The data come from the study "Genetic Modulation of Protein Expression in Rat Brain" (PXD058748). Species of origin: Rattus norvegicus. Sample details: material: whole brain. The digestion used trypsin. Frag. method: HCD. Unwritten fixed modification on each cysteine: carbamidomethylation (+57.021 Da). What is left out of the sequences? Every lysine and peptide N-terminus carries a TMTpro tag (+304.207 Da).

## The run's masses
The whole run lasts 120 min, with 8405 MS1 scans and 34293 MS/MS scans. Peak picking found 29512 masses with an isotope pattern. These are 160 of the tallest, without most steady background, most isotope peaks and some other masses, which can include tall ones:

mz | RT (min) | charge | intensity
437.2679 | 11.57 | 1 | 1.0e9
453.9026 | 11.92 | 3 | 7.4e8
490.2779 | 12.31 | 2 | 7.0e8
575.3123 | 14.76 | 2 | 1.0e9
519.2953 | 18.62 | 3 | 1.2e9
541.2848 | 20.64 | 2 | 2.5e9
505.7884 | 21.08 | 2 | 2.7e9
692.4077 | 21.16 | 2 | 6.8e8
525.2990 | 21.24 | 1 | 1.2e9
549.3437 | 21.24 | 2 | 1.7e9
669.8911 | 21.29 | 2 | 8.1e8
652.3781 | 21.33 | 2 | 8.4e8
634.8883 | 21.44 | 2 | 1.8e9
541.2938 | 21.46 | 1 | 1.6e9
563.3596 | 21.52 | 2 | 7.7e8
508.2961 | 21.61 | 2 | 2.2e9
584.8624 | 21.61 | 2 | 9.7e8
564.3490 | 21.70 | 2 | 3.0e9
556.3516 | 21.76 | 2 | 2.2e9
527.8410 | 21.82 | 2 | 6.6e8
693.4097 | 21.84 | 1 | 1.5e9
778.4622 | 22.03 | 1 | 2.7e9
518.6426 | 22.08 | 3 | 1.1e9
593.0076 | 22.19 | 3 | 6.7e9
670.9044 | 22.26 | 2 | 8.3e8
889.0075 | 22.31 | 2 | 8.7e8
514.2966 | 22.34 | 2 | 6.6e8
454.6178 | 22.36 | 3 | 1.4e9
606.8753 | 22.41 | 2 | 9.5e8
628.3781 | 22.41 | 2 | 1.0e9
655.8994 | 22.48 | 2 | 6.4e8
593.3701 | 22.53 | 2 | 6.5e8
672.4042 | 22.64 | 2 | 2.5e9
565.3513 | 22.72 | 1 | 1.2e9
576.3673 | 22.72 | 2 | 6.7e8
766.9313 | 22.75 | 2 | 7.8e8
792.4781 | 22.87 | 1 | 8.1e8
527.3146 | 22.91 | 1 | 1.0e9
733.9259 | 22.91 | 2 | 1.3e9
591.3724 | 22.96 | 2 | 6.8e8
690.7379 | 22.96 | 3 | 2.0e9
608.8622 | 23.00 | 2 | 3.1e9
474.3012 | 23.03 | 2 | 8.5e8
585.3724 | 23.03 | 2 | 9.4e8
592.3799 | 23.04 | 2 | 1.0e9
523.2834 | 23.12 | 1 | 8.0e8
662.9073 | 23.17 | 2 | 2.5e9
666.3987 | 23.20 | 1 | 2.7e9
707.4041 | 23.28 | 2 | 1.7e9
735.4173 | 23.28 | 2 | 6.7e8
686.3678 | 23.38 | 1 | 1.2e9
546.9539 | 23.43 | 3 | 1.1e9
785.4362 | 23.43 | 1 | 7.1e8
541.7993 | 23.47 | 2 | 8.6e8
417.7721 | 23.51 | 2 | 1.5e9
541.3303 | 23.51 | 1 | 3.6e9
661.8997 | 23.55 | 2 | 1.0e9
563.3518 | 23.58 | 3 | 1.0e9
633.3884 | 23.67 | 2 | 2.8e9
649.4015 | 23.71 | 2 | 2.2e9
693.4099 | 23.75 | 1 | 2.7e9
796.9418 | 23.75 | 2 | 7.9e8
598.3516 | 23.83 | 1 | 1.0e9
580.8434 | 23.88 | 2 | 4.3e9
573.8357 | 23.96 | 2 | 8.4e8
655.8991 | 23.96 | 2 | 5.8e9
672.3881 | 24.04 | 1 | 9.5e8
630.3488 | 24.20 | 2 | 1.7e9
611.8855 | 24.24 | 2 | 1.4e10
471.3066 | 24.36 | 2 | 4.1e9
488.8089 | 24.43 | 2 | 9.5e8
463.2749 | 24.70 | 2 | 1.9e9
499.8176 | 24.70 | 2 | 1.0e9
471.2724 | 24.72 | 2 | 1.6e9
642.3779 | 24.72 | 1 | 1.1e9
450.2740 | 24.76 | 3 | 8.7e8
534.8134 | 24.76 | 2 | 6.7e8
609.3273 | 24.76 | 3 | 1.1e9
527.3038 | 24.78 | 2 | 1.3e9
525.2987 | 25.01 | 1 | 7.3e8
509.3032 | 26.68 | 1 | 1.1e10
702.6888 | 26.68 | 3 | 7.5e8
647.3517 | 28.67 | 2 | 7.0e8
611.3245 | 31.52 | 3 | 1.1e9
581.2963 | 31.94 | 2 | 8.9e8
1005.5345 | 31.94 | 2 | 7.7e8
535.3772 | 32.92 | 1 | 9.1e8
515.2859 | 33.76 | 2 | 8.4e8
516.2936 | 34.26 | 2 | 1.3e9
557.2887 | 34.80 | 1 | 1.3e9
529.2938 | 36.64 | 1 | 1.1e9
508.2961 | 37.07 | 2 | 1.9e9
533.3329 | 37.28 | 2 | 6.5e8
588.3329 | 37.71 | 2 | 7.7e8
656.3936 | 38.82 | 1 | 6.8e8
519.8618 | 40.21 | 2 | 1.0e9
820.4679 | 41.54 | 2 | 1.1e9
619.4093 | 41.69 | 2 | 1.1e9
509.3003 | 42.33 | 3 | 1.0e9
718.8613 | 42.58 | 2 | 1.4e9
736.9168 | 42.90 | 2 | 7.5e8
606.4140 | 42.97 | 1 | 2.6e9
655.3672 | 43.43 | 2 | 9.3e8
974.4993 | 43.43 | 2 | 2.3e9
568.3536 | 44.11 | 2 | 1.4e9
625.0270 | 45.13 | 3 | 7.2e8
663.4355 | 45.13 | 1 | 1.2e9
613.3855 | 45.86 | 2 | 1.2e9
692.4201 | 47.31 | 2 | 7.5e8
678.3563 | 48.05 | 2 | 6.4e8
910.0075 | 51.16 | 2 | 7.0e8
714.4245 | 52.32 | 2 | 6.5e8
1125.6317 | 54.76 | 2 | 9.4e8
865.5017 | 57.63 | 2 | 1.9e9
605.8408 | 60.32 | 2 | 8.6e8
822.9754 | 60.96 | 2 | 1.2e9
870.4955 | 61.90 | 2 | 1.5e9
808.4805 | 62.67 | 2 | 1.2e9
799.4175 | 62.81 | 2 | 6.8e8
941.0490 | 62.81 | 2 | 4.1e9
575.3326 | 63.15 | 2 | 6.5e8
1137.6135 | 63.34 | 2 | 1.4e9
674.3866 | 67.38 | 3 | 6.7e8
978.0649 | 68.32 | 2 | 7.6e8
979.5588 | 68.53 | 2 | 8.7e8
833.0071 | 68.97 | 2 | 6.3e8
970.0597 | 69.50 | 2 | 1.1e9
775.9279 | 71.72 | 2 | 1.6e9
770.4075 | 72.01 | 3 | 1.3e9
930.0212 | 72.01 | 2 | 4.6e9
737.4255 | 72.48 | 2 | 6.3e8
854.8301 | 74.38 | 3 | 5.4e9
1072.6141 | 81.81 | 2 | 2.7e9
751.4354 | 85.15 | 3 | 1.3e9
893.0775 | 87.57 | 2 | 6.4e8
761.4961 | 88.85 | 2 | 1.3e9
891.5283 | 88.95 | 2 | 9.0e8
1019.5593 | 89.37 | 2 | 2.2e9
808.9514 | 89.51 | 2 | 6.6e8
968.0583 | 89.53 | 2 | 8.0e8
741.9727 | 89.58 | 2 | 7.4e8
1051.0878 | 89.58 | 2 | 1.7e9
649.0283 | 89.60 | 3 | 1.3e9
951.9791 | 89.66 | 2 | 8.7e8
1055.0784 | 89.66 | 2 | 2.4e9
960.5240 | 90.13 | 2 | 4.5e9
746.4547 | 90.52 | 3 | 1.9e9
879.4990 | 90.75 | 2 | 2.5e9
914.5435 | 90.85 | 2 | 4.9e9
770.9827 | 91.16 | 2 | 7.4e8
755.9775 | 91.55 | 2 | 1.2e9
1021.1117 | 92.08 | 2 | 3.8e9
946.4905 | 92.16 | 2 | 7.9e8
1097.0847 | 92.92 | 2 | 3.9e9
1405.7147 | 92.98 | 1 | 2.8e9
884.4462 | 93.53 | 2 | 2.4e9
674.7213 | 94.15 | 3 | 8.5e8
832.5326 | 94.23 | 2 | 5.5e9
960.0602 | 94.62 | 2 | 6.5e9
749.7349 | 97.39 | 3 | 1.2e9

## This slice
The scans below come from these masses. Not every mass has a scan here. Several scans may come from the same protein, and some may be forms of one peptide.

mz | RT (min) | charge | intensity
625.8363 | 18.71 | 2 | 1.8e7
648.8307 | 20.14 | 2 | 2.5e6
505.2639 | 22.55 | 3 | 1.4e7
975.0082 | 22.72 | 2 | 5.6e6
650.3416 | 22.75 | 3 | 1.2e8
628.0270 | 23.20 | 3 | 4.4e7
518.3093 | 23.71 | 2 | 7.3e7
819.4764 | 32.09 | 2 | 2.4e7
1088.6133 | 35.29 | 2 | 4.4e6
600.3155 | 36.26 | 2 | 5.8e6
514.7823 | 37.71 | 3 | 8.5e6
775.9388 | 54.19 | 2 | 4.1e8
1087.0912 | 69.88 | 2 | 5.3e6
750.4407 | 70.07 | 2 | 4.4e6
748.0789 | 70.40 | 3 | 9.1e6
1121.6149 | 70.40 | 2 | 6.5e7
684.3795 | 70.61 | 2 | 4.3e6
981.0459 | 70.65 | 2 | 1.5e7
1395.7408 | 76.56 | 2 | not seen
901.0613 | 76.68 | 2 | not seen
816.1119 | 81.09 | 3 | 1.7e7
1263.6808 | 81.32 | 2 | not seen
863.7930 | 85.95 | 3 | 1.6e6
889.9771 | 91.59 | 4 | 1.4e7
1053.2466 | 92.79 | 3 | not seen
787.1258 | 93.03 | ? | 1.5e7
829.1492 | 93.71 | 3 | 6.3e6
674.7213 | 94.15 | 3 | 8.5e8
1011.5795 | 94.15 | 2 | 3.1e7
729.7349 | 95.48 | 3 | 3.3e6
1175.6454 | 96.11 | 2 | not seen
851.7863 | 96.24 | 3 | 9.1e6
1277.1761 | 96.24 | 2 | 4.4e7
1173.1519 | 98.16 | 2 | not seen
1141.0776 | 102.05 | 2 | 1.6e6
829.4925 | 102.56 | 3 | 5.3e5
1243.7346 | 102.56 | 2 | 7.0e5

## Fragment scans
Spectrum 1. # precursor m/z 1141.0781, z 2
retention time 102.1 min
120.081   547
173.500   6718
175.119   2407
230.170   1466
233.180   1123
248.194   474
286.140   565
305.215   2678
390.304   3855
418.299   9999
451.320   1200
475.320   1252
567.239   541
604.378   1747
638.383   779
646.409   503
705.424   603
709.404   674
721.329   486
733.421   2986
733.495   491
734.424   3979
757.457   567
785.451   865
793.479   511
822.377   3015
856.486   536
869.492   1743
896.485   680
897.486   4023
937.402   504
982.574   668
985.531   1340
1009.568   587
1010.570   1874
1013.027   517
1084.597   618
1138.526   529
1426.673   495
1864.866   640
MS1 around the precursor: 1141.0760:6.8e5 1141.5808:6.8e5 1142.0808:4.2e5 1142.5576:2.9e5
Peak labels: [(120.081, "imm. F"), (175.119, "y(1)"), (305.215, "cleaved tag"), (390.304, "a(1)"), (418.299, "b(1)"), (475.320, "b(2)"), (638.383, "b(3)"), (721.329, "y(6)"), (757.457, "a(4)"), (785.451, "b(4)"), (822.377, "y(7)"), (856.486, "b(5)"), (937.402, "y(8)"), (985.531, "b(6)"), (1084.597, "b(7)")]
ID: LGYFAEVLFDTCGITDR
How sure: secure

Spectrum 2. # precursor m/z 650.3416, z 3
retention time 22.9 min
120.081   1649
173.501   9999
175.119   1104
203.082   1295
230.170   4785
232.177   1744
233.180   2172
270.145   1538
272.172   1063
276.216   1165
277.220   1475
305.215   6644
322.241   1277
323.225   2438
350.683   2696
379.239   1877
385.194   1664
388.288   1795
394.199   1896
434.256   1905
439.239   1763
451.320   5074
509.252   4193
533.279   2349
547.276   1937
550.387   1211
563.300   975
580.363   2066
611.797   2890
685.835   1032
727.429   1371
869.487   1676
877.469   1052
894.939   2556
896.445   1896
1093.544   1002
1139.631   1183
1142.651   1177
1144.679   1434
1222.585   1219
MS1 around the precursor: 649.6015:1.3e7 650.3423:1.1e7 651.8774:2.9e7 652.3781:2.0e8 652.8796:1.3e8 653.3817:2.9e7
Peak labels: [(120.081, "imm. F"), (305.215, "cleaved tag"), (439.239, "b(5)^2+"), (451.320, "y(1)"), (547.276, "b(7)^2+"), (580.363, "y(2)"), (611.797, "b(8)^2+"), (727.429, "y(3)"), (877.469, "b(5)"), (1093.544, "b(7)"), (1222.585, "b(8)")]
ID: RGETESEEFEK
How sure: secure

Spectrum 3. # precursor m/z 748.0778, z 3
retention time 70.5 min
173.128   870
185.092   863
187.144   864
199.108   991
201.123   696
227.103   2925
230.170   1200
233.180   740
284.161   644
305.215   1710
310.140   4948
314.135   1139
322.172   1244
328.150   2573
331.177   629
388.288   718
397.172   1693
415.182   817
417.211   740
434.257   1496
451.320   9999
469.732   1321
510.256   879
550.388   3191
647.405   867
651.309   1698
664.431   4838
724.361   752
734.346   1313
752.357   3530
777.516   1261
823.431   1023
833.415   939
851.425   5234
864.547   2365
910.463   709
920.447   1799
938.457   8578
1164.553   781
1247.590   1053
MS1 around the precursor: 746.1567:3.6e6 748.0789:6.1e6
Peak labels: [(173.128, "int TV-28"), (185.092, "int SP"), (199.108, "int PE-28"), (201.123, "int TV"), (227.103, "int PE"), (284.161, "int VSP"), (305.215, "cleaved tag"), (310.140, "int PET-18"), (314.135, "int SPE"), (328.150, "int PET"), (415.182, "int SPET"), (434.257, "b(1)"), (451.320, "y(1)"), (550.388, "y(2)"), (647.405, "y(3)-17"), (651.309, "b(3)"), (664.431, "y(3)"), (724.361, "a(4)"), (734.346, "b(4)-18"), (752.357, "b(4)"), (777.516, "y(4)"), (823.431, "a(5)"), (833.415, "b(5)-18"), (851.425, "b(5)"), (864.547, "y(5)"), (910.463, "a(6)"), (920.447, "b(6)-18"), (938.457, "b(6)"), (1164.553, "b(8)"), (1247.590, "b(9)-18")]
ID: EGCTVSPETISLNVK
How sure: secure

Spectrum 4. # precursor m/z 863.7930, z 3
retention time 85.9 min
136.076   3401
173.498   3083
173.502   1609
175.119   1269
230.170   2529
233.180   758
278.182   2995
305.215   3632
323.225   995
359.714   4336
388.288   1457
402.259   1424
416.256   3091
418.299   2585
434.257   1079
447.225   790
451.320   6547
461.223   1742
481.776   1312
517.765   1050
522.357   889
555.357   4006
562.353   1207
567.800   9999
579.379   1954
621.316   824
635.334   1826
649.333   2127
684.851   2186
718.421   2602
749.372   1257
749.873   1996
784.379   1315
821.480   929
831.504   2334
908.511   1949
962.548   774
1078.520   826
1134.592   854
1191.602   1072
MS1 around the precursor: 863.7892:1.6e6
Peak labels: [(136.076, "imm. Y"), (278.182, "b(2)^2+"), (305.215, "cleaved tag"), (359.714, "b(3)^2+"), (416.256, "b(4)^2+"), (418.299, "b(1)"), (451.320, "y(1)"), (481.776, "b(5)^2+"), (555.357, "b(2)"), (562.353, "y(2)-17"), (567.800, "b(7)^2+"), (579.379, "y(2)"), (649.333, "b(8)^2+"), (684.851, "b(9)^2+"), (718.421, "b(3)"), (749.372, "b(10)^2+"), (749.873, "b(10)^2+ isotope"), (821.480, "y(4)"), (831.504, "b(4)"), (908.511, "y(5)"), (962.548, "b(5)"), (1134.592, "b(7)")]
ID: LHYIMGDYAEALSNQQK
How sure: secure

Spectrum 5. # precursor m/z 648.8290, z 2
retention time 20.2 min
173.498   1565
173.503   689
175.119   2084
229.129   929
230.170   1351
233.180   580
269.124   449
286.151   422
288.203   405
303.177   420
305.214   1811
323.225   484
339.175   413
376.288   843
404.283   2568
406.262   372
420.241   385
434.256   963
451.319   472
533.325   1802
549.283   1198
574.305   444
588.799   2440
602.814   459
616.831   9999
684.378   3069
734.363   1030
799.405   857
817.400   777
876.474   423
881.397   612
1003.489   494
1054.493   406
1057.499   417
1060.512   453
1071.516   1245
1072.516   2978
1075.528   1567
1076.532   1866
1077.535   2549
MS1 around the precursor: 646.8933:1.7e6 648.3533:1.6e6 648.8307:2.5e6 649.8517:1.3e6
Peak labels: [(175.119, "y(1)"), (286.151, "y(2)-17"), (303.177, "y(2)"), (305.214, "cleaved tag"), (339.175, "y(6)^2+"), (406.262, "a(1)"), (434.256, "b(1)"), (549.283, "b(2)"), (616.831, "parent-64^2+"), (684.378, "y(7)-64"), (734.363, "b(5)"), (799.405, "y(8)-64"), (817.400, "b(6)-64"), (881.397, "b(6)")]
ID: EDAGGM[+15.9949]IQR
How sure: probable

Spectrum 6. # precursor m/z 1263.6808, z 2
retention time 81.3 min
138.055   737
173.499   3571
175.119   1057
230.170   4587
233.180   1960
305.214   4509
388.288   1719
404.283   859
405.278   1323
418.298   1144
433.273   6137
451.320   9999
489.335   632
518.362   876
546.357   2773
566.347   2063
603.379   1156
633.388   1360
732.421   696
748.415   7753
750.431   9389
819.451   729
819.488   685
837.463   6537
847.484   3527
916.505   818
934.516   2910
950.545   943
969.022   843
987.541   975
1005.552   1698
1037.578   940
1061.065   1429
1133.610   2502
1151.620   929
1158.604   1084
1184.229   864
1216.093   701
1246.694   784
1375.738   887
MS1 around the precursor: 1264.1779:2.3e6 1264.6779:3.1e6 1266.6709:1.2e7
Peak labels: [(305.214, "cleaved tag"), (405.278, "a(1)"), (433.273, "b(1)"), (451.320, "y(1)"), (518.362, "a(2)"), (546.357, "b(2)"), (566.347, "y(2)"), (633.388, "b(3)"), (732.421, "y(4)-18"), (748.415, "b(4)"), (750.431, "y(4)"), (819.451, "y(5)-18"), (819.488, "a(5)"), (837.463, "y(5)"), (847.484, "b(5)"), (916.505, "b(6)-18"), (934.516, "b(6)"), (950.545, "y(6)"), (987.541, "b(7)-18"), (1005.552, "b(7)"), (1037.578, "y(7)"), (1133.610, "b(8)"), (1151.620, "y(8)"), (1246.694, "b(9)"), (1375.738, "b(10)")]
ID: QLSDVSAQLENSISPSDK
How sure: secure

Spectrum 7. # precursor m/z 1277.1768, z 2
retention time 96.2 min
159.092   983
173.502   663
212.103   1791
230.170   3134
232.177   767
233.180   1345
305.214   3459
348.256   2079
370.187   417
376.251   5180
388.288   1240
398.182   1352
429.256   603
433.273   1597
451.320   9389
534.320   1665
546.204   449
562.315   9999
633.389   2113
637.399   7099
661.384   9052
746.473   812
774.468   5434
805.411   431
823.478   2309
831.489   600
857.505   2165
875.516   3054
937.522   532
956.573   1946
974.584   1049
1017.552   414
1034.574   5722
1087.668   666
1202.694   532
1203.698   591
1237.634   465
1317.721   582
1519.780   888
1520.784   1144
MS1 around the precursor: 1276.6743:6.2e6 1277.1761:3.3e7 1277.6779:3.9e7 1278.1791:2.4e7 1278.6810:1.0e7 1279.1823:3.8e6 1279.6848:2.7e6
Peak labels: [(159.092, "imm. W"), (212.103, "int PN"), (305.214, "cleaved tag"), (348.256, "a(1)"), (376.251, "b(1)"), (398.182, "int PNW"), (433.273, "b(2)"), (451.320, "y(1)"), (534.320, "a(3)"), (562.315, "b(3)"), (633.389, "a(4)"), (637.399, "y(2)"), (661.384, "b(4)"), (746.473, "a(5)"), (774.468, "b(5)"), (823.478, "y(3)"), (857.505, "b(6)-18"), (875.516, "b(6)"), (937.522, "y(4)"), (956.573, "b(7)-18"), (974.584, "b(7)"), (1017.552, "y(5)-17"), (1034.574, "y(5)"), (1087.668, "b(8)"), (1202.694, "b(9)"), (1203.698, "b(9) isotope"), (1317.721, "b(10)"), (1519.780, "b(12)"), (1520.784, "b(12) isotope")]
ID: AGEVITVLDDSDPNWWK
How sure: secure

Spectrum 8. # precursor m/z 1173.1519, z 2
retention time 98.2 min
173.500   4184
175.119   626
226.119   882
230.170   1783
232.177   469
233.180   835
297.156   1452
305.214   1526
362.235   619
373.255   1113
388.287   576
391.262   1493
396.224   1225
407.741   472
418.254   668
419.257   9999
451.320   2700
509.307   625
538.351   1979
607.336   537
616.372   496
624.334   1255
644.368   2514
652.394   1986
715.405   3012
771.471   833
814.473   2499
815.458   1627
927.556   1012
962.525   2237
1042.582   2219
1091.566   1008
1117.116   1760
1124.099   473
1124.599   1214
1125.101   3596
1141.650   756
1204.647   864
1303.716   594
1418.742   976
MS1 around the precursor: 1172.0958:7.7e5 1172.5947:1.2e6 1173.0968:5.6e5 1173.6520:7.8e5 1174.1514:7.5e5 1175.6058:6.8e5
Peak labels: [(226.119, "int PQ"), (297.156, "int PQA"), (305.214, "cleaved tag"), (391.262, "a(1)"), (396.224, "int PQAV"), (419.257, "b(1)"), (451.320, "y(1)"), (509.307, "int PQAVL"), (538.351, "y(2)"), (616.372, "a(3)"), (624.334, "int PQAVLD"), (644.368, "b(3)"), (652.394, "y(3)"), (715.405, "b(4)"), (814.473, "b(5)"), (815.458, "y(4)"), (927.556, "b(6)"), (962.525, "y(5)"), (1042.582, "b(7)"), (1091.566, "y(6)"), (1141.650, "b(8)"), (1204.647, "y(7)"), (1303.716, "y(8)"), (1418.742, "y(9)")]
ID: NPQAVLDVLEFYNSK
How sure: secure

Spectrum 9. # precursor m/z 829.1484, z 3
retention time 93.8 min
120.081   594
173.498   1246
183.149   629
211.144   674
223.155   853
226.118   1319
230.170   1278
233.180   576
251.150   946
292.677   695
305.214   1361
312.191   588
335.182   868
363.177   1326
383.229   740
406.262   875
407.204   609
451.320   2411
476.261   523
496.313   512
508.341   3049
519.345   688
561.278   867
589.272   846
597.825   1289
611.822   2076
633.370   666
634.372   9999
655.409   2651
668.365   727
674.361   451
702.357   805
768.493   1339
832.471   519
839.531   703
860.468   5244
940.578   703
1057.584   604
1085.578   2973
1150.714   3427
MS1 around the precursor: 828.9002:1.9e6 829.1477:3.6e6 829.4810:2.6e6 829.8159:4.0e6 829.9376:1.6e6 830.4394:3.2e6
Peak labels: [(120.081, "imm. F"), (183.149, "int LP-28"), (211.144, "int LP"), (223.155, "int HL-28"), (226.118, "int PQ"), (251.150, "int HL"), (305.214, "cleaved tag"), (312.191, "int PLT"), (363.177, "int PQH"), (383.229, "int PLTA"), (406.262, "b(1)"), (451.320, "y(1)"), (476.261, "int PQHL"), (496.313, "int PLTAL"), (508.341, "y(2)"), (519.345, "b(2)"), (589.272, "int PEPQH"), (611.822, "b(8)^2+"), (634.372, "b(3)"), (655.409, "y(3)"), (668.365, "b(9)^2+"), (702.357, "int PEPQHL"), (768.493, "y(4)"), (832.471, "a(5)"), (839.531, "y(5)"), (860.468, "b(5)"), (940.578, "y(6)"), (1057.584, "a(7)"), (1085.578, "b(7)"), (1150.714, "y(8)")]
ID: TLDPEPQHLPLTALFGK
How sure: secure

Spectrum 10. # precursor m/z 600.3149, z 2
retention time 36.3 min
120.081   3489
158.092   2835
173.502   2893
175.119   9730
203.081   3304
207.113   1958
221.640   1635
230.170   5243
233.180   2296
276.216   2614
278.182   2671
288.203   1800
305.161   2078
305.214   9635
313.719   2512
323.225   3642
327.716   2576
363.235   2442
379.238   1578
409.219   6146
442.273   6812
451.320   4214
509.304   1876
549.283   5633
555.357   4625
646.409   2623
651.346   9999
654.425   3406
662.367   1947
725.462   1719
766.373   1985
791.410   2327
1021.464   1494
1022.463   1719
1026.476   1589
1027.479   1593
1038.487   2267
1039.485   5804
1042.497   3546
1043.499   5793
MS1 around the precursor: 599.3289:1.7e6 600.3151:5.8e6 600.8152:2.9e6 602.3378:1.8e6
Peak labels: [(120.081, "imm. F"), (158.092, "y(1)-17"), (175.119, "y(1)"), (305.161, "y(2)-17"), (305.214, "cleaved tag"), (409.219, "y(3)"), (549.283, "b(2)"), (651.346, "y(5)"), (662.367, "b(3)"), (766.373, "y(6)"), (791.410, "b(4)")]
ID: EDLESFR
How sure: secure

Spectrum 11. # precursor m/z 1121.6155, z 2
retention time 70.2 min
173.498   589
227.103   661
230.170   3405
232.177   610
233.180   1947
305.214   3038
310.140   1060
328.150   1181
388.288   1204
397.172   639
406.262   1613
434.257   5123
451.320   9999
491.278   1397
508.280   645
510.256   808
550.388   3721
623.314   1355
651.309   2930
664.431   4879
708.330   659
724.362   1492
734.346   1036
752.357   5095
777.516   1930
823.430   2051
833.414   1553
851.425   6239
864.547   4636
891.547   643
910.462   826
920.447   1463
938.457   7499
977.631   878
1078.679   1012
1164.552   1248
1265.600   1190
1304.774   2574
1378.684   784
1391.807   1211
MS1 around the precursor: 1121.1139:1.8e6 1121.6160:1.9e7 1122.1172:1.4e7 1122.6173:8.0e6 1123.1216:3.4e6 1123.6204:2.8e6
Same neutral mass as scan 3, in a different charge state and at about the same time. Shared peaks include scan 3's b(5), b(6), b(8), y(1), y(2), y(3), y(4) and y(5).
Peak labels: [(227.103, "int PE"), (305.214, "cleaved tag"), (310.140, "int PET-18"), (328.150, "int PET"), (406.262, "a(1)"), (434.257, "b(1)"), (451.320, "y(1)"), (491.278, "b(2)"), (550.388, "y(2)"), (623.314, "a(3)"), (651.309, "b(3)"), (664.431, "y(3)"), (724.362, "a(4)"), (734.346, "b(4)-18"), (752.357, "b(4)"), (777.516, "y(4)"), (823.430, "a(5)"), (833.414, "b(5)-18"), (851.425, "b(5)"), (864.547, "y(5)"), (910.462, "a(6)"), (920.447, "b(6)-18"), (938.457, "b(6)"), (977.631, "y(6)"), (1078.679, "y(7)"), (1164.552, "b(8)"), (1265.600, "b(9)"), (1304.774, "y(9)"), (1378.684, "b(10)"), (1391.807, "y(10)")]
ID: EGCTVSPETISLNVK
How sure: secure

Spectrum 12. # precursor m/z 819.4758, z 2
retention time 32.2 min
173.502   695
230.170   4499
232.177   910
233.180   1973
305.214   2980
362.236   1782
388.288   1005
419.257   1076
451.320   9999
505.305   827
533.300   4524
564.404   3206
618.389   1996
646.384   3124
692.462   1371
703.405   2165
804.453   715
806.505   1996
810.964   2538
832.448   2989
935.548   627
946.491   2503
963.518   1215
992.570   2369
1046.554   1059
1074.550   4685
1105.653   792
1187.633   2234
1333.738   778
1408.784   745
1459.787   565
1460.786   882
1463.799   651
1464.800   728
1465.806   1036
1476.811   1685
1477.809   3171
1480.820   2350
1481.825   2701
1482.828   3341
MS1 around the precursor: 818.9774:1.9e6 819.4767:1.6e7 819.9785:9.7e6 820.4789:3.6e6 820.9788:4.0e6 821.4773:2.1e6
Peak labels: [(305.214, "cleaved tag"), (362.236, "b(1)"), (419.257, "b(2)"), (451.320, "y(1)"), (505.305, "a(3)"), (533.300, "b(3)"), (564.404, "y(2)"), (618.389, "a(4)"), (646.384, "b(4)"), (692.462, "y(3)"), (703.405, "b(5)"), (804.453, "a(6)"), (806.505, "y(4)"), (810.964, "parent-17^2+"), (832.448, "b(6)"), (935.548, "y(5)"), (946.491, "b(7)"), (992.570, "y(6)"), (1046.554, "a(8)"), (1074.550, "b(8)"), (1105.653, "y(7)"), (1187.633, "b(9)")]
ID: GGNLGENQIK
How sure: secure

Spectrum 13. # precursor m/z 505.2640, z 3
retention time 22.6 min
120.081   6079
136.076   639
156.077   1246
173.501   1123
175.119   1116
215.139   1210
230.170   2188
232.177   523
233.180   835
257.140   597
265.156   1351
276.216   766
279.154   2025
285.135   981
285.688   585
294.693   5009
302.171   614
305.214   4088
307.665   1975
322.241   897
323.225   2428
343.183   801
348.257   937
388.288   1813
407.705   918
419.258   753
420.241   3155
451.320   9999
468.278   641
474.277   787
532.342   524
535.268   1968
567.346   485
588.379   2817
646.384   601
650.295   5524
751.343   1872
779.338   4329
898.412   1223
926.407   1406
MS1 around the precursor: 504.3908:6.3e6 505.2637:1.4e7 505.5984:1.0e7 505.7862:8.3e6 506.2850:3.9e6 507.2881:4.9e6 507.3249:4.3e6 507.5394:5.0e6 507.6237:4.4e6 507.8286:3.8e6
Peak labels: [(120.081, "imm. F"), (257.140, "int FH-28"), (285.135, "int FH"), (294.693, "y(2)^2+"), (305.214, "cleaved tag"), (420.241, "b(1)"), (451.320, "y(1)"), (535.268, "b(2)"), (588.379, "y(2)"), (650.295, "b(3)"), (751.343, "a(4)"), (779.338, "b(4)"), (898.412, "a(5)"), (926.407, "b(5)")]
ID: DDDEFHK
How sure: secure

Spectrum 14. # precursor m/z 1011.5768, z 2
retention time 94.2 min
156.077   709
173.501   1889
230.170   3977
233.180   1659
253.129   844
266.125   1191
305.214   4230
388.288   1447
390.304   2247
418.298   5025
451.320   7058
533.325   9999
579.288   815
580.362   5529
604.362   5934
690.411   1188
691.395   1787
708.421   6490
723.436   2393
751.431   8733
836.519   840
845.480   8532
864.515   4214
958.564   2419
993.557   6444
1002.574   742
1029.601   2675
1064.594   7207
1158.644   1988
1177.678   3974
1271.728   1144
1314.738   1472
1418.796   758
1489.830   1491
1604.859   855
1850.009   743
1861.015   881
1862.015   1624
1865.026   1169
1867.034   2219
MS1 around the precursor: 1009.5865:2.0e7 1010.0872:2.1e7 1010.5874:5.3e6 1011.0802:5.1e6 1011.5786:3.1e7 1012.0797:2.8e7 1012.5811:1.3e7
Peak labels: [(266.125, "int HQ"), (305.214, "cleaved tag"), (390.304, "a(1)"), (418.298, "b(1)"), (451.320, "y(1)"), (533.325, "b(2)"), (580.362, "y(2)"), (604.362, "b(3)"), (690.411, "y(3)-18"), (691.395, "y(3)-17"), (708.421, "y(3)"), (723.436, "a(4)"), (751.431, "b(4)"), (836.519, "a(5)"), (845.480, "y(4)"), (864.515, "b(5)"), (958.564, "y(5)"), (993.557, "b(6)"), (1002.574, "parent-18^2+"), (1029.601, "y(6)"), (1064.594, "b(7)"), (1158.644, "y(7)"), (1177.678, "b(8)"), (1271.728, "y(8)"), (1314.738, "b(9)"), (1418.796, "y(9)"), (1489.830, "y(10)"), (1604.859, "y(11)")]
ID: LDAFIEALHQEK
How sure: secure

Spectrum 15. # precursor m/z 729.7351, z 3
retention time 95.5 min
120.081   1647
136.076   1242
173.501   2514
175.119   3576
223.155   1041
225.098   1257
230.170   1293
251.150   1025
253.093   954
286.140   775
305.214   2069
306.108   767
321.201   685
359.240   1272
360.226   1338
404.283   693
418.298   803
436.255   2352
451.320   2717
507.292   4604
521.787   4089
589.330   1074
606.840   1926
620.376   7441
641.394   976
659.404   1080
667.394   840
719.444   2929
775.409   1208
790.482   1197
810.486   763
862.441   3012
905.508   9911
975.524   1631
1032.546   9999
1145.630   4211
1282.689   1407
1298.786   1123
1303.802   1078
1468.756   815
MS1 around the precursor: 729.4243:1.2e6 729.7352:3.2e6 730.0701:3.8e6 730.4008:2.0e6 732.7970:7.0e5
Peak labels: [(175.119, "y(1)"), (223.155, "int HL-28"), (225.098, "int DH-28"), (251.150, "int HL"), (253.093, "int DH"), (286.140, "int VAD"), (305.214, "cleaved tag"), (359.240, "y(3)"), (436.255, "b(1)"), (507.292, "b(2)"), (521.787, "b(7)^2+"), (589.330, "y(5)"), (606.840, "b(9)^2+"), (620.376, "b(3)"), (719.444, "b(4)"), (775.409, "y(6)"), (790.482, "b(5)"), (862.441, "y(7)"), (905.508, "b(6)"), (975.524, "y(8)"), (1032.546, "y(9)"), (1145.630, "y(10)"), (1282.689, "y(11)"), (1468.756, "y(13)")]
ID: MAIVADHLGLSWTELAR
How sure: secure

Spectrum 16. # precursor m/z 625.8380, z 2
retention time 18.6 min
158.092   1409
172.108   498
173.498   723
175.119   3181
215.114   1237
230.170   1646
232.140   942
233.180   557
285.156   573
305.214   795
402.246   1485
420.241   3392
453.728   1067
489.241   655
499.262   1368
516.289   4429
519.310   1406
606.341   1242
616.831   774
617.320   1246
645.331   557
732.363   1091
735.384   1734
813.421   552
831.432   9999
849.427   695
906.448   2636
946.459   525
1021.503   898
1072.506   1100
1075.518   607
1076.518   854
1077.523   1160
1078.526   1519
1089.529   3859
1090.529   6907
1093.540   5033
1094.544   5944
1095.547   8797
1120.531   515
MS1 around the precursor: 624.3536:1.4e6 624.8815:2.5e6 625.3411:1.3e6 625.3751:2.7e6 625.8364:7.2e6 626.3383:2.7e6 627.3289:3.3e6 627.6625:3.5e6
Peak labels: [(158.092, "y(1)-17"), (175.119, "y(1)"), (215.114, "y(2)-17"), (232.140, "y(2)"), (285.156, "int NGI"), (305.214, "cleaved tag"), (402.246, "y(4)"), (420.241, "b(1)"), (499.262, "y(5)-17"), (516.289, "y(5)"), (519.310, "b(2)"), (606.341, "b(3)"), (616.831, "parent-18^2+"), (617.320, "parent-17^2+"), (645.331, "y(6)"), (732.363, "y(7)"), (735.384, "b(4)"), (813.421, "y(8)-18"), (831.432, "y(8)"), (849.427, "b(5)"), (906.448, "b(6)")]
ID: DVSENGIGR
How sure: secure

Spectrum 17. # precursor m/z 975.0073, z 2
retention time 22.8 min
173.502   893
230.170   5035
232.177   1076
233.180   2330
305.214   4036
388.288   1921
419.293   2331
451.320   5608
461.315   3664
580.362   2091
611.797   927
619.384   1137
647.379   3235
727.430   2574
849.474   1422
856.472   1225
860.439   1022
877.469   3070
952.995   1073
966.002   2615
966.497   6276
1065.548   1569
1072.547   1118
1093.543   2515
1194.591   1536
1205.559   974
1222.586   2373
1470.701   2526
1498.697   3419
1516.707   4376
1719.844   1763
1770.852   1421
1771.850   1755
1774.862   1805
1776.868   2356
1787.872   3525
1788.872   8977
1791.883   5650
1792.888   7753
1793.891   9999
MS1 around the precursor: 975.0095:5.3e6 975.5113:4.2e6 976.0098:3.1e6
The same neutral mass as scan 2, in a different charge state and at about the same time. Recurring here: that scan's b(5), b(7), b(8), b(8)^2+, y(1), y(2) and y(3).
Peak labels: [(305.214, "cleaved tag"), (451.320, "y(1)"), (461.315, "b(1)"), (580.362, "y(2)"), (611.797, "b(8)^2+"), (619.384, "a(3)"), (647.379, "b(3)"), (727.430, "y(3)"), (849.474, "a(5)"), (856.472, "y(4)"), (860.439, "b(5)-17"), (877.469, "b(5)"), (966.002, "parent-18^2+"), (966.497, "parent-17^2+"), (1065.548, "a(7)"), (1072.547, "y(6)"), (1093.543, "b(7)"), (1194.591, "a(8)"), (1205.559, "b(8)-17"), (1222.586, "b(8)"), (1470.701, "y(10)-18"), (1498.697, "b(10)")]
ID: RGETESEEFEK
How sure: secure

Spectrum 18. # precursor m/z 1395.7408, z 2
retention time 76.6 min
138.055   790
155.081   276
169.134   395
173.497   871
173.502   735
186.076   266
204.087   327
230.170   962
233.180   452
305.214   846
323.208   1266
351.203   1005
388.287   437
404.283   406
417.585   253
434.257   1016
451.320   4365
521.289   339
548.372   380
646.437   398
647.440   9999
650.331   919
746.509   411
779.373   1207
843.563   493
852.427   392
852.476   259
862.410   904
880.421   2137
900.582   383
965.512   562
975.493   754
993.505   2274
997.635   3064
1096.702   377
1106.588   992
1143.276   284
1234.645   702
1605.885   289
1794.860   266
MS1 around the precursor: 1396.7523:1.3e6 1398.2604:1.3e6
Peak labels: [(155.081, "int PG"), (305.214, "cleaved tag"), (351.203, "int VPGP"), (434.257, "b(1)"), (451.320, "y(1)"), (521.289, "b(2)"), (647.440, "y(3)"), (650.331, "b(3)"), (746.509, "y(4)"), (779.373, "b(4)"), (843.563, "y(5)"), (852.427, "a(5)"), (862.410, "b(5)-18"), (880.421, "b(5)"), (900.582, "y(6)"), (965.512, "a(6)"), (975.493, "b(6)-18"), (993.505, "b(6)"), (997.635, "y(7)"), (1096.702, "y(8)"), (1106.588, "b(7)"), (1234.645, "b(8)")]
ID: ESEETIIQTDEDVPGPVPVK
How sure: probable

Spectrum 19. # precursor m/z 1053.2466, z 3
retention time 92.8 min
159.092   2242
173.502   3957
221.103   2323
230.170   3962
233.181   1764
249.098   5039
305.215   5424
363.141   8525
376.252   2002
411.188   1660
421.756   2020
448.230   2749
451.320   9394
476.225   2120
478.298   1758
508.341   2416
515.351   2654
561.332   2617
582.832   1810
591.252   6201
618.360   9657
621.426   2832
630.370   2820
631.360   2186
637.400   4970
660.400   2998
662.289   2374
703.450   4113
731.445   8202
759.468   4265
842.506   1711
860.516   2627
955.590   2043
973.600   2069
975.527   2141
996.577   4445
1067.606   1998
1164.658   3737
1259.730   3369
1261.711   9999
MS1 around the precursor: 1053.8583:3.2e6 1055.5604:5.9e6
Peak labels: [(159.092, "imm. W"), (305.215, "cleaved tag"), (376.252, "b(1)"), (411.188, "int PPTD"), (451.320, "y(1)"), (561.332, "b(3)"), (630.370, "y(8)^2+"), (637.400, "y(2)"), (660.400, "b(4)"), (759.468, "b(5)"), (842.506, "b(6)-18"), (860.516, "b(6)"), (955.590, "b(7)-18"), (973.600, "b(7)"), (1259.730, "y(8)")]
ID: AGQVVTIWASGAGATHSPPTDLVWK
How sure: probable

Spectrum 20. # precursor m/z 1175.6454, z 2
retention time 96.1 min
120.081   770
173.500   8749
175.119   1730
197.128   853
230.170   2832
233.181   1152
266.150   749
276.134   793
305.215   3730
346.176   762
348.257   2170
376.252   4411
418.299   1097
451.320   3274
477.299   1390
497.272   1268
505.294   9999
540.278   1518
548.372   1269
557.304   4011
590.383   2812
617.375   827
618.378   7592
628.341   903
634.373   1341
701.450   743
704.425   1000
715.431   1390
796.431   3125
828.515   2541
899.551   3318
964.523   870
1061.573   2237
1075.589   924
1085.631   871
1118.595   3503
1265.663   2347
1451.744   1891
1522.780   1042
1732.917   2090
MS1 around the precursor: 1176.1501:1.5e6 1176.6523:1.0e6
Peak labels: [(120.081, "imm. F"), (175.119, "y(1)"), (266.150, "int PPA"), (305.215, "cleaved tag"), (346.176, "y(3)-17"), (348.257, "a(1)"), (376.252, "b(1)"), (477.299, "a(2)"), (505.294, "b(2)"), (540.278, "y(5)-17"), (557.304, "y(5)"), (590.383, "a(3)"), (618.378, "b(3)"), (628.341, "y(6)"), (715.431, "b(4)"), (796.431, "y(8)"), (828.515, "b(5)"), (899.551, "b(6)"), (964.523, "y(10)"), (1061.573, "y(11)"), (1085.631, "b(7)"), (1118.595, "y(12)"), (1265.663, "y(13)"), (1451.744, "y(14)"), (1522.780, "y(15)"), (1732.917, "y(17)")]
ID: AELPLAWFGPPAPAAPPSTR
How sure: secure

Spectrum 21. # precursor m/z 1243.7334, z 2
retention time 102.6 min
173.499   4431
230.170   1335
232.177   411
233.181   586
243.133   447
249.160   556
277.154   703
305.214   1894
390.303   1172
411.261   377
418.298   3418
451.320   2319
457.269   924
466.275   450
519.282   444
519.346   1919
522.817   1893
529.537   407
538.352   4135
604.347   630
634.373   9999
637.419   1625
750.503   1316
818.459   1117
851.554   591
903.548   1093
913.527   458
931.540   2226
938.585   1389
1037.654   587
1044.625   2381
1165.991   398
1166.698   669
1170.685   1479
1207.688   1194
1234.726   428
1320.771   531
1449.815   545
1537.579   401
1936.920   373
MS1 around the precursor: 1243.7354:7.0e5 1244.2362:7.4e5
Peak labels: [(243.133, "int LE"), (249.160, "int LY-28"), (277.154, "int LY"), (305.214, "cleaved tag"), (390.303, "a(1)"), (411.261, "int PSLL"), (418.298, "b(1)"), (451.320, "y(1)"), (519.282, "int LYLE"), (519.346, "b(2)"), (538.352, "y(2)"), (634.373, "b(3)"), (637.419, "y(3)"), (750.503, "y(4)"), (818.459, "b(5)"), (851.554, "y(5)"), (903.548, "a(6)"), (913.527, "b(6)-18"), (931.540, "b(6)"), (938.585, "y(6)"), (1037.654, "y(7)"), (1044.625, "b(7)"), (1166.698, "y(8)"), (1207.688, "b(8)"), (1234.726, "parent-18^2+"), (1320.771, "b(9)"), (1449.815, "b(10)")]
ID: LTDPSLLYLEVSTLVSK
How sure: secure

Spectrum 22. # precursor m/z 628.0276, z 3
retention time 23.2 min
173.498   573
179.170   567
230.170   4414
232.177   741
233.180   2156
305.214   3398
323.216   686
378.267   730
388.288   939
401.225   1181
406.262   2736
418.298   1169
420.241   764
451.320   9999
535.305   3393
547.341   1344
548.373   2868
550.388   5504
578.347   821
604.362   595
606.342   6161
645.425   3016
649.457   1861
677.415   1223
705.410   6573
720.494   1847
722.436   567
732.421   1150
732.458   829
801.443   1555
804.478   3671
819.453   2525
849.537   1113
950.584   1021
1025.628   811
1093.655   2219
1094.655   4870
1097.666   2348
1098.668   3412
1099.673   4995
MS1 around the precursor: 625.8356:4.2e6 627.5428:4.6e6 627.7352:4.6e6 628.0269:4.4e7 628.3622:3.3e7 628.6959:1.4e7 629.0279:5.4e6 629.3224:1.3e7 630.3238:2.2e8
Peak labels: [(305.214, "cleaved tag"), (323.216, "y(3)^2+"), (418.298, "b(1)"), (451.320, "y(1)"), (547.341, "b(2)"), (548.373, "y(2)"), (604.362, "b(3)"), (645.425, "y(3)"), (732.421, "b(4)"), (732.458, "y(4)"), (801.443, "b(5)-18"), (819.453, "b(5)")]
ID: LEGQSPPHSPPK
How sure: secure

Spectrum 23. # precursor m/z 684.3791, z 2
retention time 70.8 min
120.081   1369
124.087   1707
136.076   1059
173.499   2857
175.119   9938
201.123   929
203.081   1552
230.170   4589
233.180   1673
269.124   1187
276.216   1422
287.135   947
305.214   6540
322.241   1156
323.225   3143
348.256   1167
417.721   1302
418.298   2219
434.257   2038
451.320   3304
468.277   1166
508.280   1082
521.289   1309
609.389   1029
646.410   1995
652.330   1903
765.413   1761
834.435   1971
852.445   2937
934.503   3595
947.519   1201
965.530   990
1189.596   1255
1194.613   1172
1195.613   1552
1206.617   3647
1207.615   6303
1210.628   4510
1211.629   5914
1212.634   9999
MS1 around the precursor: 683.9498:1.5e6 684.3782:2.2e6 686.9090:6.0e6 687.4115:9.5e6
Peak labels: [(175.119, "y(1)"), (287.135, "y(2)-17"), (305.214, "cleaved tag"), (434.257, "b(1)"), (521.289, "b(2)"), (652.330, "b(3)"), (765.413, "b(4)"), (834.435, "b(5)-18"), (852.445, "b(5)"), (934.503, "y(8)"), (947.519, "b(6)-18"), (965.530, "b(6)")]
ID: ESMLSLVER
How sure: secure

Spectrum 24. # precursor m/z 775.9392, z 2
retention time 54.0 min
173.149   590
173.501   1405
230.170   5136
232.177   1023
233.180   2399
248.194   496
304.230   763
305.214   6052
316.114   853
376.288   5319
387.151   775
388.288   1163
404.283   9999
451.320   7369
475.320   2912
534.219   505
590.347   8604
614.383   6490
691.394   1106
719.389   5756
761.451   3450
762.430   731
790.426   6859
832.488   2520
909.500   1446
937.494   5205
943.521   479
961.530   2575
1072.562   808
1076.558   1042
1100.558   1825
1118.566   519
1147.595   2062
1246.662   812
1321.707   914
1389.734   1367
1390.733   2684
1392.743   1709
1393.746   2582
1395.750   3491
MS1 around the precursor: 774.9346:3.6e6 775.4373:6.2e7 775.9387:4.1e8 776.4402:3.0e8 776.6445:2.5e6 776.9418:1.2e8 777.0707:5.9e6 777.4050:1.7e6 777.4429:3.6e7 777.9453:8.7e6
Peak labels: [(305.214, "cleaved tag"), (316.114, "int ADE"), (376.288, "a(1)"), (387.151, "int ADEA"), (404.283, "b(1)"), (451.320, "y(1)"), (475.320, "b(2)"), (590.347, "b(3)"), (614.383, "y(2)"), (691.394, "a(4)"), (719.389, "b(4)"), (761.451, "y(3)"), (762.430, "a(5)"), (790.426, "b(5)"), (832.488, "y(4)"), (909.500, "a(6)"), (937.494, "b(6)"), (943.521, "y(5)-18"), (961.530, "y(5)"), (1072.562, "a(7)"), (1076.558, "y(6)"), (1100.558, "b(7)"), (1147.595, "y(7)")]
ID: VADEAFYK
How sure: secure

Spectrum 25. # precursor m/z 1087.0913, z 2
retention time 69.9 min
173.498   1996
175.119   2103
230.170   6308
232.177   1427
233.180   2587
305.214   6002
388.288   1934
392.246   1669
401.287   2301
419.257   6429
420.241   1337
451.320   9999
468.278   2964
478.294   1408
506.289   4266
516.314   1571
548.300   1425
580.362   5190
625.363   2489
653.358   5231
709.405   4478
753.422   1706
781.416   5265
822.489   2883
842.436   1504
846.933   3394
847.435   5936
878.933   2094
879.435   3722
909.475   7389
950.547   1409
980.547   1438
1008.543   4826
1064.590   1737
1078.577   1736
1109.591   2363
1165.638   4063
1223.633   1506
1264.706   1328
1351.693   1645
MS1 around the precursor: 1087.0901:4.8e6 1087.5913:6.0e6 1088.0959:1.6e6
Peak labels: [(305.214, "cleaved tag"), (419.257, "b(1)"), (451.320, "y(1)"), (478.294, "a(2)"), (506.289, "b(2)"), (580.362, "y(2)"), (625.363, "a(3)"), (653.358, "b(3)"), (709.405, "y(3)"), (753.422, "a(4)"), (781.416, "b(4)"), (822.489, "y(4)"), (909.475, "b(5)"), (950.547, "y(5)"), (980.547, "a(6)"), (1008.543, "b(6)"), (1064.590, "y(6)"), (1078.577, "parent-17^2+"), (1109.591, "b(7)"), (1165.638, "y(7)"), (1223.633, "b(8)"), (1264.706, "y(8)"), (1351.693, "b(9)")]
ID: NSFQQVTNQLEEK
How sure: secure

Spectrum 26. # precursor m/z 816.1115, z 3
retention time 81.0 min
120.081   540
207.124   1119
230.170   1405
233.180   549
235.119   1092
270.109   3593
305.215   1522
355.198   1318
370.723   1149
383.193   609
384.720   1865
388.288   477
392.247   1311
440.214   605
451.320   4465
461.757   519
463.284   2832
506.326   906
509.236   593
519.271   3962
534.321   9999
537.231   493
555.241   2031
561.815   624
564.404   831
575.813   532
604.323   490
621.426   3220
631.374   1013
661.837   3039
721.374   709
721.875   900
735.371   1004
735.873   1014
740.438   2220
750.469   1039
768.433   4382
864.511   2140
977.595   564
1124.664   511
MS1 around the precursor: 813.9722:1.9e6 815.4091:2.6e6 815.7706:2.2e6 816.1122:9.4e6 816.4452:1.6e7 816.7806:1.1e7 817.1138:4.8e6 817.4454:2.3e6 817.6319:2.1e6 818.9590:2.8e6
Peak labels: [(120.081, "imm. F"), (207.124, "int PH-28"), (235.119, "int PH"), (270.109, "int PGD"), (305.215, "cleaved tag"), (383.193, "int PGDI"), (384.720, "b(5)^2+"), (392.247, "b(1)"), (440.214, "int PGDIG"), (451.320, "y(1)"), (461.757, "b(7)^2+"), (463.284, "b(2)"), (506.326, "a(3)"), (519.271, "b(8)^2+"), (534.321, "b(3)"), (555.241, "int PGDIGD"), (564.404, "y(2)"), (575.813, "b(9)^2+"), (604.323, "b(10)^2+"), (621.426, "y(3)"), (631.374, "b(4)"), (661.837, "b(11)^2+"), (735.371, "b(12)^2+"), (735.873, "b(12)^2+ isotope"), (740.438, "a(5)"), (750.469, "y(4)"), (768.433, "b(5)"), (864.511, "y(5)"), (977.595, "y(6)"), (1124.664, "y(7)")]
ID: SAAPHPGDIGDFINEGLK
How sure: secure

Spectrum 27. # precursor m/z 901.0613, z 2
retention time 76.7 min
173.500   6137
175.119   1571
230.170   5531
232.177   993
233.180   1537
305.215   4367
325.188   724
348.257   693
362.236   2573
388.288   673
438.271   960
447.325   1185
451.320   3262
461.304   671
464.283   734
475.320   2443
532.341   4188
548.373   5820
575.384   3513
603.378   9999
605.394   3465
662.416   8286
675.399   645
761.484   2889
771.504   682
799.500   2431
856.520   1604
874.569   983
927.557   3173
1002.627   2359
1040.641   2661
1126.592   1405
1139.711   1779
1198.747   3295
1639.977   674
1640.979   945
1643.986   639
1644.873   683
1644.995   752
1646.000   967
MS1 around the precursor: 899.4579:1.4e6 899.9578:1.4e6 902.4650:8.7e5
Peak labels: [(305.215, "cleaved tag"), (325.188, "int GAPV"), (362.236, "b(1)"), (438.271, "int PVGAL"), (447.325, "a(2)"), (451.320, "y(1)"), (475.320, "b(2)"), (532.341, "b(3)"), (548.373, "y(2)"), (575.384, "a(4)"), (603.378, "b(4)"), (605.394, "y(3)"), (662.416, "y(4)"), (761.484, "y(5)"), (771.504, "a(6)"), (799.500, "b(6)"), (856.520, "b(7)"), (874.569, "y(6)"), (927.557, "b(8)"), (1002.627, "y(8)"), (1040.641, "b(9)"), (1139.711, "b(10)"), (1198.747, "y(10)")]
ID: GLGAPVGALVGGPK
How sure: secure

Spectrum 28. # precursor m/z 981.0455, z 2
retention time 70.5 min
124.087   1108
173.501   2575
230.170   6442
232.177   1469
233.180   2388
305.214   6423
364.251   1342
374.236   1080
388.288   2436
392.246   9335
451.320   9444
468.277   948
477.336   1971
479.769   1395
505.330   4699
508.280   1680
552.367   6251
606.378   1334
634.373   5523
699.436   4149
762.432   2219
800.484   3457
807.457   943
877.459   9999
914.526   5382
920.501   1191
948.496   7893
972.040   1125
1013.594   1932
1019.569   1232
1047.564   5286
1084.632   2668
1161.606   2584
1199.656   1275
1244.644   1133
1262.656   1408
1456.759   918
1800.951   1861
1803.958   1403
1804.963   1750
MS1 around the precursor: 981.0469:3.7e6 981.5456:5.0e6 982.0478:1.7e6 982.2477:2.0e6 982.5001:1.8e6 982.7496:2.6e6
Peak labels: [(305.214, "cleaved tag"), (364.251, "a(1)"), (392.246, "b(1)"), (451.320, "y(1)"), (477.336, "a(2)"), (505.330, "b(2)"), (552.367, "y(2)"), (606.378, "a(3)"), (634.373, "b(3)"), (699.436, "y(3)"), (762.432, "b(4)"), (800.484, "y(4)"), (877.459, "b(5)"), (914.526, "y(5)"), (920.501, "a(6)"), (948.496, "b(6)"), (972.040, "parent-18^2+"), (1013.594, "y(6)"), (1019.569, "a(7)"), (1047.564, "b(7)"), (1084.632, "y(7)"), (1161.606, "b(8)"), (1199.656, "y(8)"), (1244.644, "b(9)-18"), (1262.656, "b(9)"), (1456.759, "y(10)")]
ID: SIEQDAVNTFTK
How sure: secure

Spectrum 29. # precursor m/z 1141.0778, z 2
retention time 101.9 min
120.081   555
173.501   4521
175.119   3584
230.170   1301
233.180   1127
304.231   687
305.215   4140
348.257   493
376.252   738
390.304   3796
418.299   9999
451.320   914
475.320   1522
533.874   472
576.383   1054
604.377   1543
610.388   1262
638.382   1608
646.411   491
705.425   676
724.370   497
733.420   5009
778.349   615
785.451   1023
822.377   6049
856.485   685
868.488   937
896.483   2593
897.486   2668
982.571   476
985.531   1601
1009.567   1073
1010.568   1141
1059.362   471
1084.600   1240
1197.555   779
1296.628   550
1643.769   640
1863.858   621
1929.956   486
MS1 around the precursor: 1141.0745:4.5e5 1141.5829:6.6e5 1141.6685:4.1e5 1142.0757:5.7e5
Same precursor as scan 1 and at about the same time. The peaks in common include scan 1's b(2), b(3), b(4), b(5), b(6), b(7), y(1) and y(7).
Peak labels: [(120.081, "imm. F"), (175.119, "y(1)"), (305.215, "cleaved tag"), (390.304, "a(1)"), (418.299, "b(1)"), (475.320, "b(2)"), (610.388, "a(3)"), (638.382, "b(3)"), (785.451, "b(4)"), (822.377, "y(7)"), (856.485, "b(5)"), (985.531, "b(6)"), (1084.600, "b(7)"), (1197.555, "y(10)"), (1296.628, "y(11)"), (1643.769, "y(14)"), (1863.858, "y(16)")]
ID: LGYFAEVLFDTCGITDR
How sure: secure

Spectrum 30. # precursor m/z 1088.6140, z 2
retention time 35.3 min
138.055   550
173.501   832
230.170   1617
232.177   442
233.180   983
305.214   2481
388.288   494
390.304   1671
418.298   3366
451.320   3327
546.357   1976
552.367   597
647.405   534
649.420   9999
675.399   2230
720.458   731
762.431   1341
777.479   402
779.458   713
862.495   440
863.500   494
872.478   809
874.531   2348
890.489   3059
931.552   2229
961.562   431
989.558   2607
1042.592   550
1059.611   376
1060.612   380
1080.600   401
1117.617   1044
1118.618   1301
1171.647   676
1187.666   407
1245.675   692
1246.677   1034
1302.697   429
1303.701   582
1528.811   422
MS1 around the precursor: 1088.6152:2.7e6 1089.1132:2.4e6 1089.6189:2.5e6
Peak labels: [(305.214, "cleaved tag"), (390.304, "a(1)"), (418.298, "b(1)"), (451.320, "y(1)"), (546.357, "b(2)"), (552.367, "y(2)"), (647.405, "a(3)"), (649.420, "y(3)"), (675.399, "b(3)"), (720.458, "y(4)"), (762.431, "b(4)"), (777.479, "y(5)"), (862.495, "a(5)"), (872.478, "b(5)-18"), (874.531, "y(6)"), (890.489, "b(5)"), (931.552, "y(7)"), (961.562, "a(6)"), (989.558, "b(6)"), (1042.592, "y(8)-17"), (1059.611, "y(8)"), (1060.612, "y(8) isotope"), (1117.617, "b(7)"), (1118.618, "b(7) isotope"), (1187.666, "y(9)"), (1245.675, "b(8)"), (1246.677, "b(8) isotope"), (1302.697, "b(9)"), (1303.701, "b(9) isotope")]
ID: LQESQVQQGPGAPTK
How sure: secure

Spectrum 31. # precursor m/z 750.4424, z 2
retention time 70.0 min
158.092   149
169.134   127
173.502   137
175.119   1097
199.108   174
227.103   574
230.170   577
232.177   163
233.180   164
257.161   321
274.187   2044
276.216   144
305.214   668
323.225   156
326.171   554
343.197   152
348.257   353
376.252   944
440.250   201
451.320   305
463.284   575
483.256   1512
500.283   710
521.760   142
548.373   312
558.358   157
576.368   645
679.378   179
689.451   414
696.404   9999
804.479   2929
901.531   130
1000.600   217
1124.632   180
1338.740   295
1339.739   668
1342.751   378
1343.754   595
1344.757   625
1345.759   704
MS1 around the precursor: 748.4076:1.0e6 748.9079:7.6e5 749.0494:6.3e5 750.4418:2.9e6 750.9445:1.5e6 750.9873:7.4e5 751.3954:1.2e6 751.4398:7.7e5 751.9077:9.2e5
Peak labels: [(158.092, "y(1)-17"), (175.119, "y(1)"), (199.108, "int PE-28"), (227.103, "int PE"), (257.161, "y(2)-17"), (274.187, "y(2)"), (305.214, "cleaved tag"), (326.171, "int LDP"), (348.257, "a(1)"), (376.252, "b(1)"), (463.284, "b(2)"), (483.256, "y(4)-17"), (500.283, "y(4)"), (548.373, "a(3)"), (558.358, "b(3)-18"), (576.368, "b(3)"), (679.378, "y(6)-17"), (689.451, "b(4)"), (696.404, "y(6)"), (804.479, "b(5)"), (901.531, "b(6)"), (1000.600, "b(7)"), (1124.632, "y(10)")]
ID: ASLLDPVPEVR
How sure: secure

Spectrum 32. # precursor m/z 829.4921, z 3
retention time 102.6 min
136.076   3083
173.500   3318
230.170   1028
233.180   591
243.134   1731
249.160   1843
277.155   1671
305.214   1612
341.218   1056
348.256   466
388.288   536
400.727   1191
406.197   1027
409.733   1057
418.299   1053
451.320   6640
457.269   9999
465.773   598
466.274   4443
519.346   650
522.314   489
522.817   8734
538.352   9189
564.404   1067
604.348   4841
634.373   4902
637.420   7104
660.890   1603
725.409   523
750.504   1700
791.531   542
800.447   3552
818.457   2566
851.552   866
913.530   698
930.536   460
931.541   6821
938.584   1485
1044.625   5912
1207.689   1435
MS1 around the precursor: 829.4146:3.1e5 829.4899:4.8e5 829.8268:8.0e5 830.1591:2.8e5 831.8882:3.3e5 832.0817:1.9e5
Same neutral mass as scan 21, at another charge and at about the same time. Shared peaks include scan 21's b(7), b(8), y(1), y(2), y(3), y(4), y(5) and y(6).
Peak labels: [(136.076, "imm. Y"), (243.134, "int LE"), (249.160, "int LY-28"), (277.155, "int LY"), (305.214, "cleaved tag"), (406.197, "int YLE"), (418.299, "b(1)"), (451.320, "y(1)"), (519.346, "b(2)"), (538.352, "y(2)"), (634.373, "b(3)"), (637.420, "y(3)"), (750.504, "y(4)"), (800.447, "b(5)-18"), (818.457, "b(5)"), (851.552, "y(5)"), (913.530, "b(6)-18"), (931.541, "b(6)"), (938.584, "y(6)"), (1044.625, "b(7)"), (1207.689, "b(8)")]
ID: LTDPSLLYLEVSTLVSK
How sure: secure

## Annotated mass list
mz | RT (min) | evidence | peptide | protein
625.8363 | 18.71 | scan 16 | DVSENGIGR | Ank3
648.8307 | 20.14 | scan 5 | EDAGGM[+15.9949]IQR | Gcn1
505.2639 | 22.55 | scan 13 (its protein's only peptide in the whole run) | DDDEFHK | Scn1a (rests on one peptide)
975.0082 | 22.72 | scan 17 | RGETESEEFEK | Cald1
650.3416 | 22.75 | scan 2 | RGETESEEFEK | Cald1
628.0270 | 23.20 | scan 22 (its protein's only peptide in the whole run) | LEGQSPPHSPPK | Ecsit (rests on one peptide)
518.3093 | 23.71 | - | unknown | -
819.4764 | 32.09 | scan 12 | GGNLGENQIK | Cald1
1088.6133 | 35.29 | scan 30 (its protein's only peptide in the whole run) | LQESQVQQGPGAPTK | Gle1 (rests on one peptide)
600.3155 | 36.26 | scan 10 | EDLESFR | Zfp483
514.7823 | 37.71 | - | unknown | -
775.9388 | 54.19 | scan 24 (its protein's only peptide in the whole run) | VADEAFYK | Clta (rests on one peptide)
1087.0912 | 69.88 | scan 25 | NSFQQVTNQLEEK | Golga4
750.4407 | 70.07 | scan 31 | ASLLDPVPEVR | Gcn1
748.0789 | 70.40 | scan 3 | EGCTVSPETISLNVK | Opa1
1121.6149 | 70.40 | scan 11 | EGCTVSPETISLNVK | Opa1
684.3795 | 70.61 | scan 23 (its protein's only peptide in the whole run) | ESMLSLVER | Rit2 (rests on one peptide)
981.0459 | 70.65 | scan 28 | SIEQDAVNTFTK | Akap10
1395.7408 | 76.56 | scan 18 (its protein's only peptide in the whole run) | ESEETIIQTDEDVPGPVPVK | Ptprk (rests on one peptide)
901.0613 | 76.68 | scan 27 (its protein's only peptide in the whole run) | GLGAPVGALVGGPK | Tha1 (rests on one peptide)
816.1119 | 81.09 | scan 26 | SAAPHPGDIGDFINEGLK | Cdh2
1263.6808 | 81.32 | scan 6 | QLSDVSAQLENSISPSDK | Golga4
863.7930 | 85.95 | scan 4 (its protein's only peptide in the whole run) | LHYIMGDYAEALSNQQK | Cluh (rests on one peptide)
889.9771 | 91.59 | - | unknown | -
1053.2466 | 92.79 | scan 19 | AGQVVTIWASGAGATHSPPTDLVWK | Lmna
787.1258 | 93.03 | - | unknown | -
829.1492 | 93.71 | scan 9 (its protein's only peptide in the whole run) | TLDPEPQHLPLTALFGK | Dcp1b (rests on one peptide)
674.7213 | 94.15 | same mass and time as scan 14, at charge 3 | LDAFIEALHQEK | Opa1
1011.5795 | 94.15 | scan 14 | LDAFIEALHQEK | Opa1
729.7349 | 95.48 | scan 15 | MAIVADHLGLSWTELAR | Ank3
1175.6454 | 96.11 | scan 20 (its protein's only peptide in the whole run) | AELPLAWFGPPAPAAPPSTR | Tmem132e (rests on one peptide)
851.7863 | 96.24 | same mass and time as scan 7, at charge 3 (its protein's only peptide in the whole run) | AGEVITVLDDSDPNWWK | Stam (rests on one peptide)
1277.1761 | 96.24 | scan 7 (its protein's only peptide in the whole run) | AGEVITVLDDSDPNWWK | Stam (rests on one peptide)
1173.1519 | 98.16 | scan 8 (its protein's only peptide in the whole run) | NPQAVLDVLEFYNSK | Pak1 (rests on one peptide)
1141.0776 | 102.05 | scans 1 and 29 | LGYFAEVLFDTCGITDR | Cntnap1
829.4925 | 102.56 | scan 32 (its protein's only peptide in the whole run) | LTDPSLLYLEVSTLVSK | Exoc3 (rests on one peptide)
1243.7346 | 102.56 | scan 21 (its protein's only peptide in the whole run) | LTDPSLLYLEVSTLVSK | Exoc3 (rests on one peptide)

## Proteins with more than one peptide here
- Scans 2, 12 and 17: 2 peptides of Non-muscle caldesmon (Cald1, Q62736). These scans cover residues 193-202 and 282-292 of its 531 residues.
- Scans 3, 11 and 14: 2 peptides of Dynamin-like GTPase OPA1, mitochondrial (Opa1, Q2TA68). These scans cover residues 373-387 and 949-960 of its 960 residues.
- Scans 5 and 31: 2 peptides of Stalled ribosome sensor GCN1 (Gcn1, F1LRI5). These scans cover residues 1372-1380 and 1664-1674 of its 2671 residues.
- Scans 6 and 25: 2 peptides of Golgin subfamily A member 4 (Golga4, Q5U4E6). These scans cover residues 1331-1343 and 1416-1433 of its 2259 residues.
- Scans 15 and 16: 2 peptides of Ankyrin 3 (Ank3, A0ABK0M8U1). These scans cover residues 2475-2483 and 4010-4026 of its 4292 residues.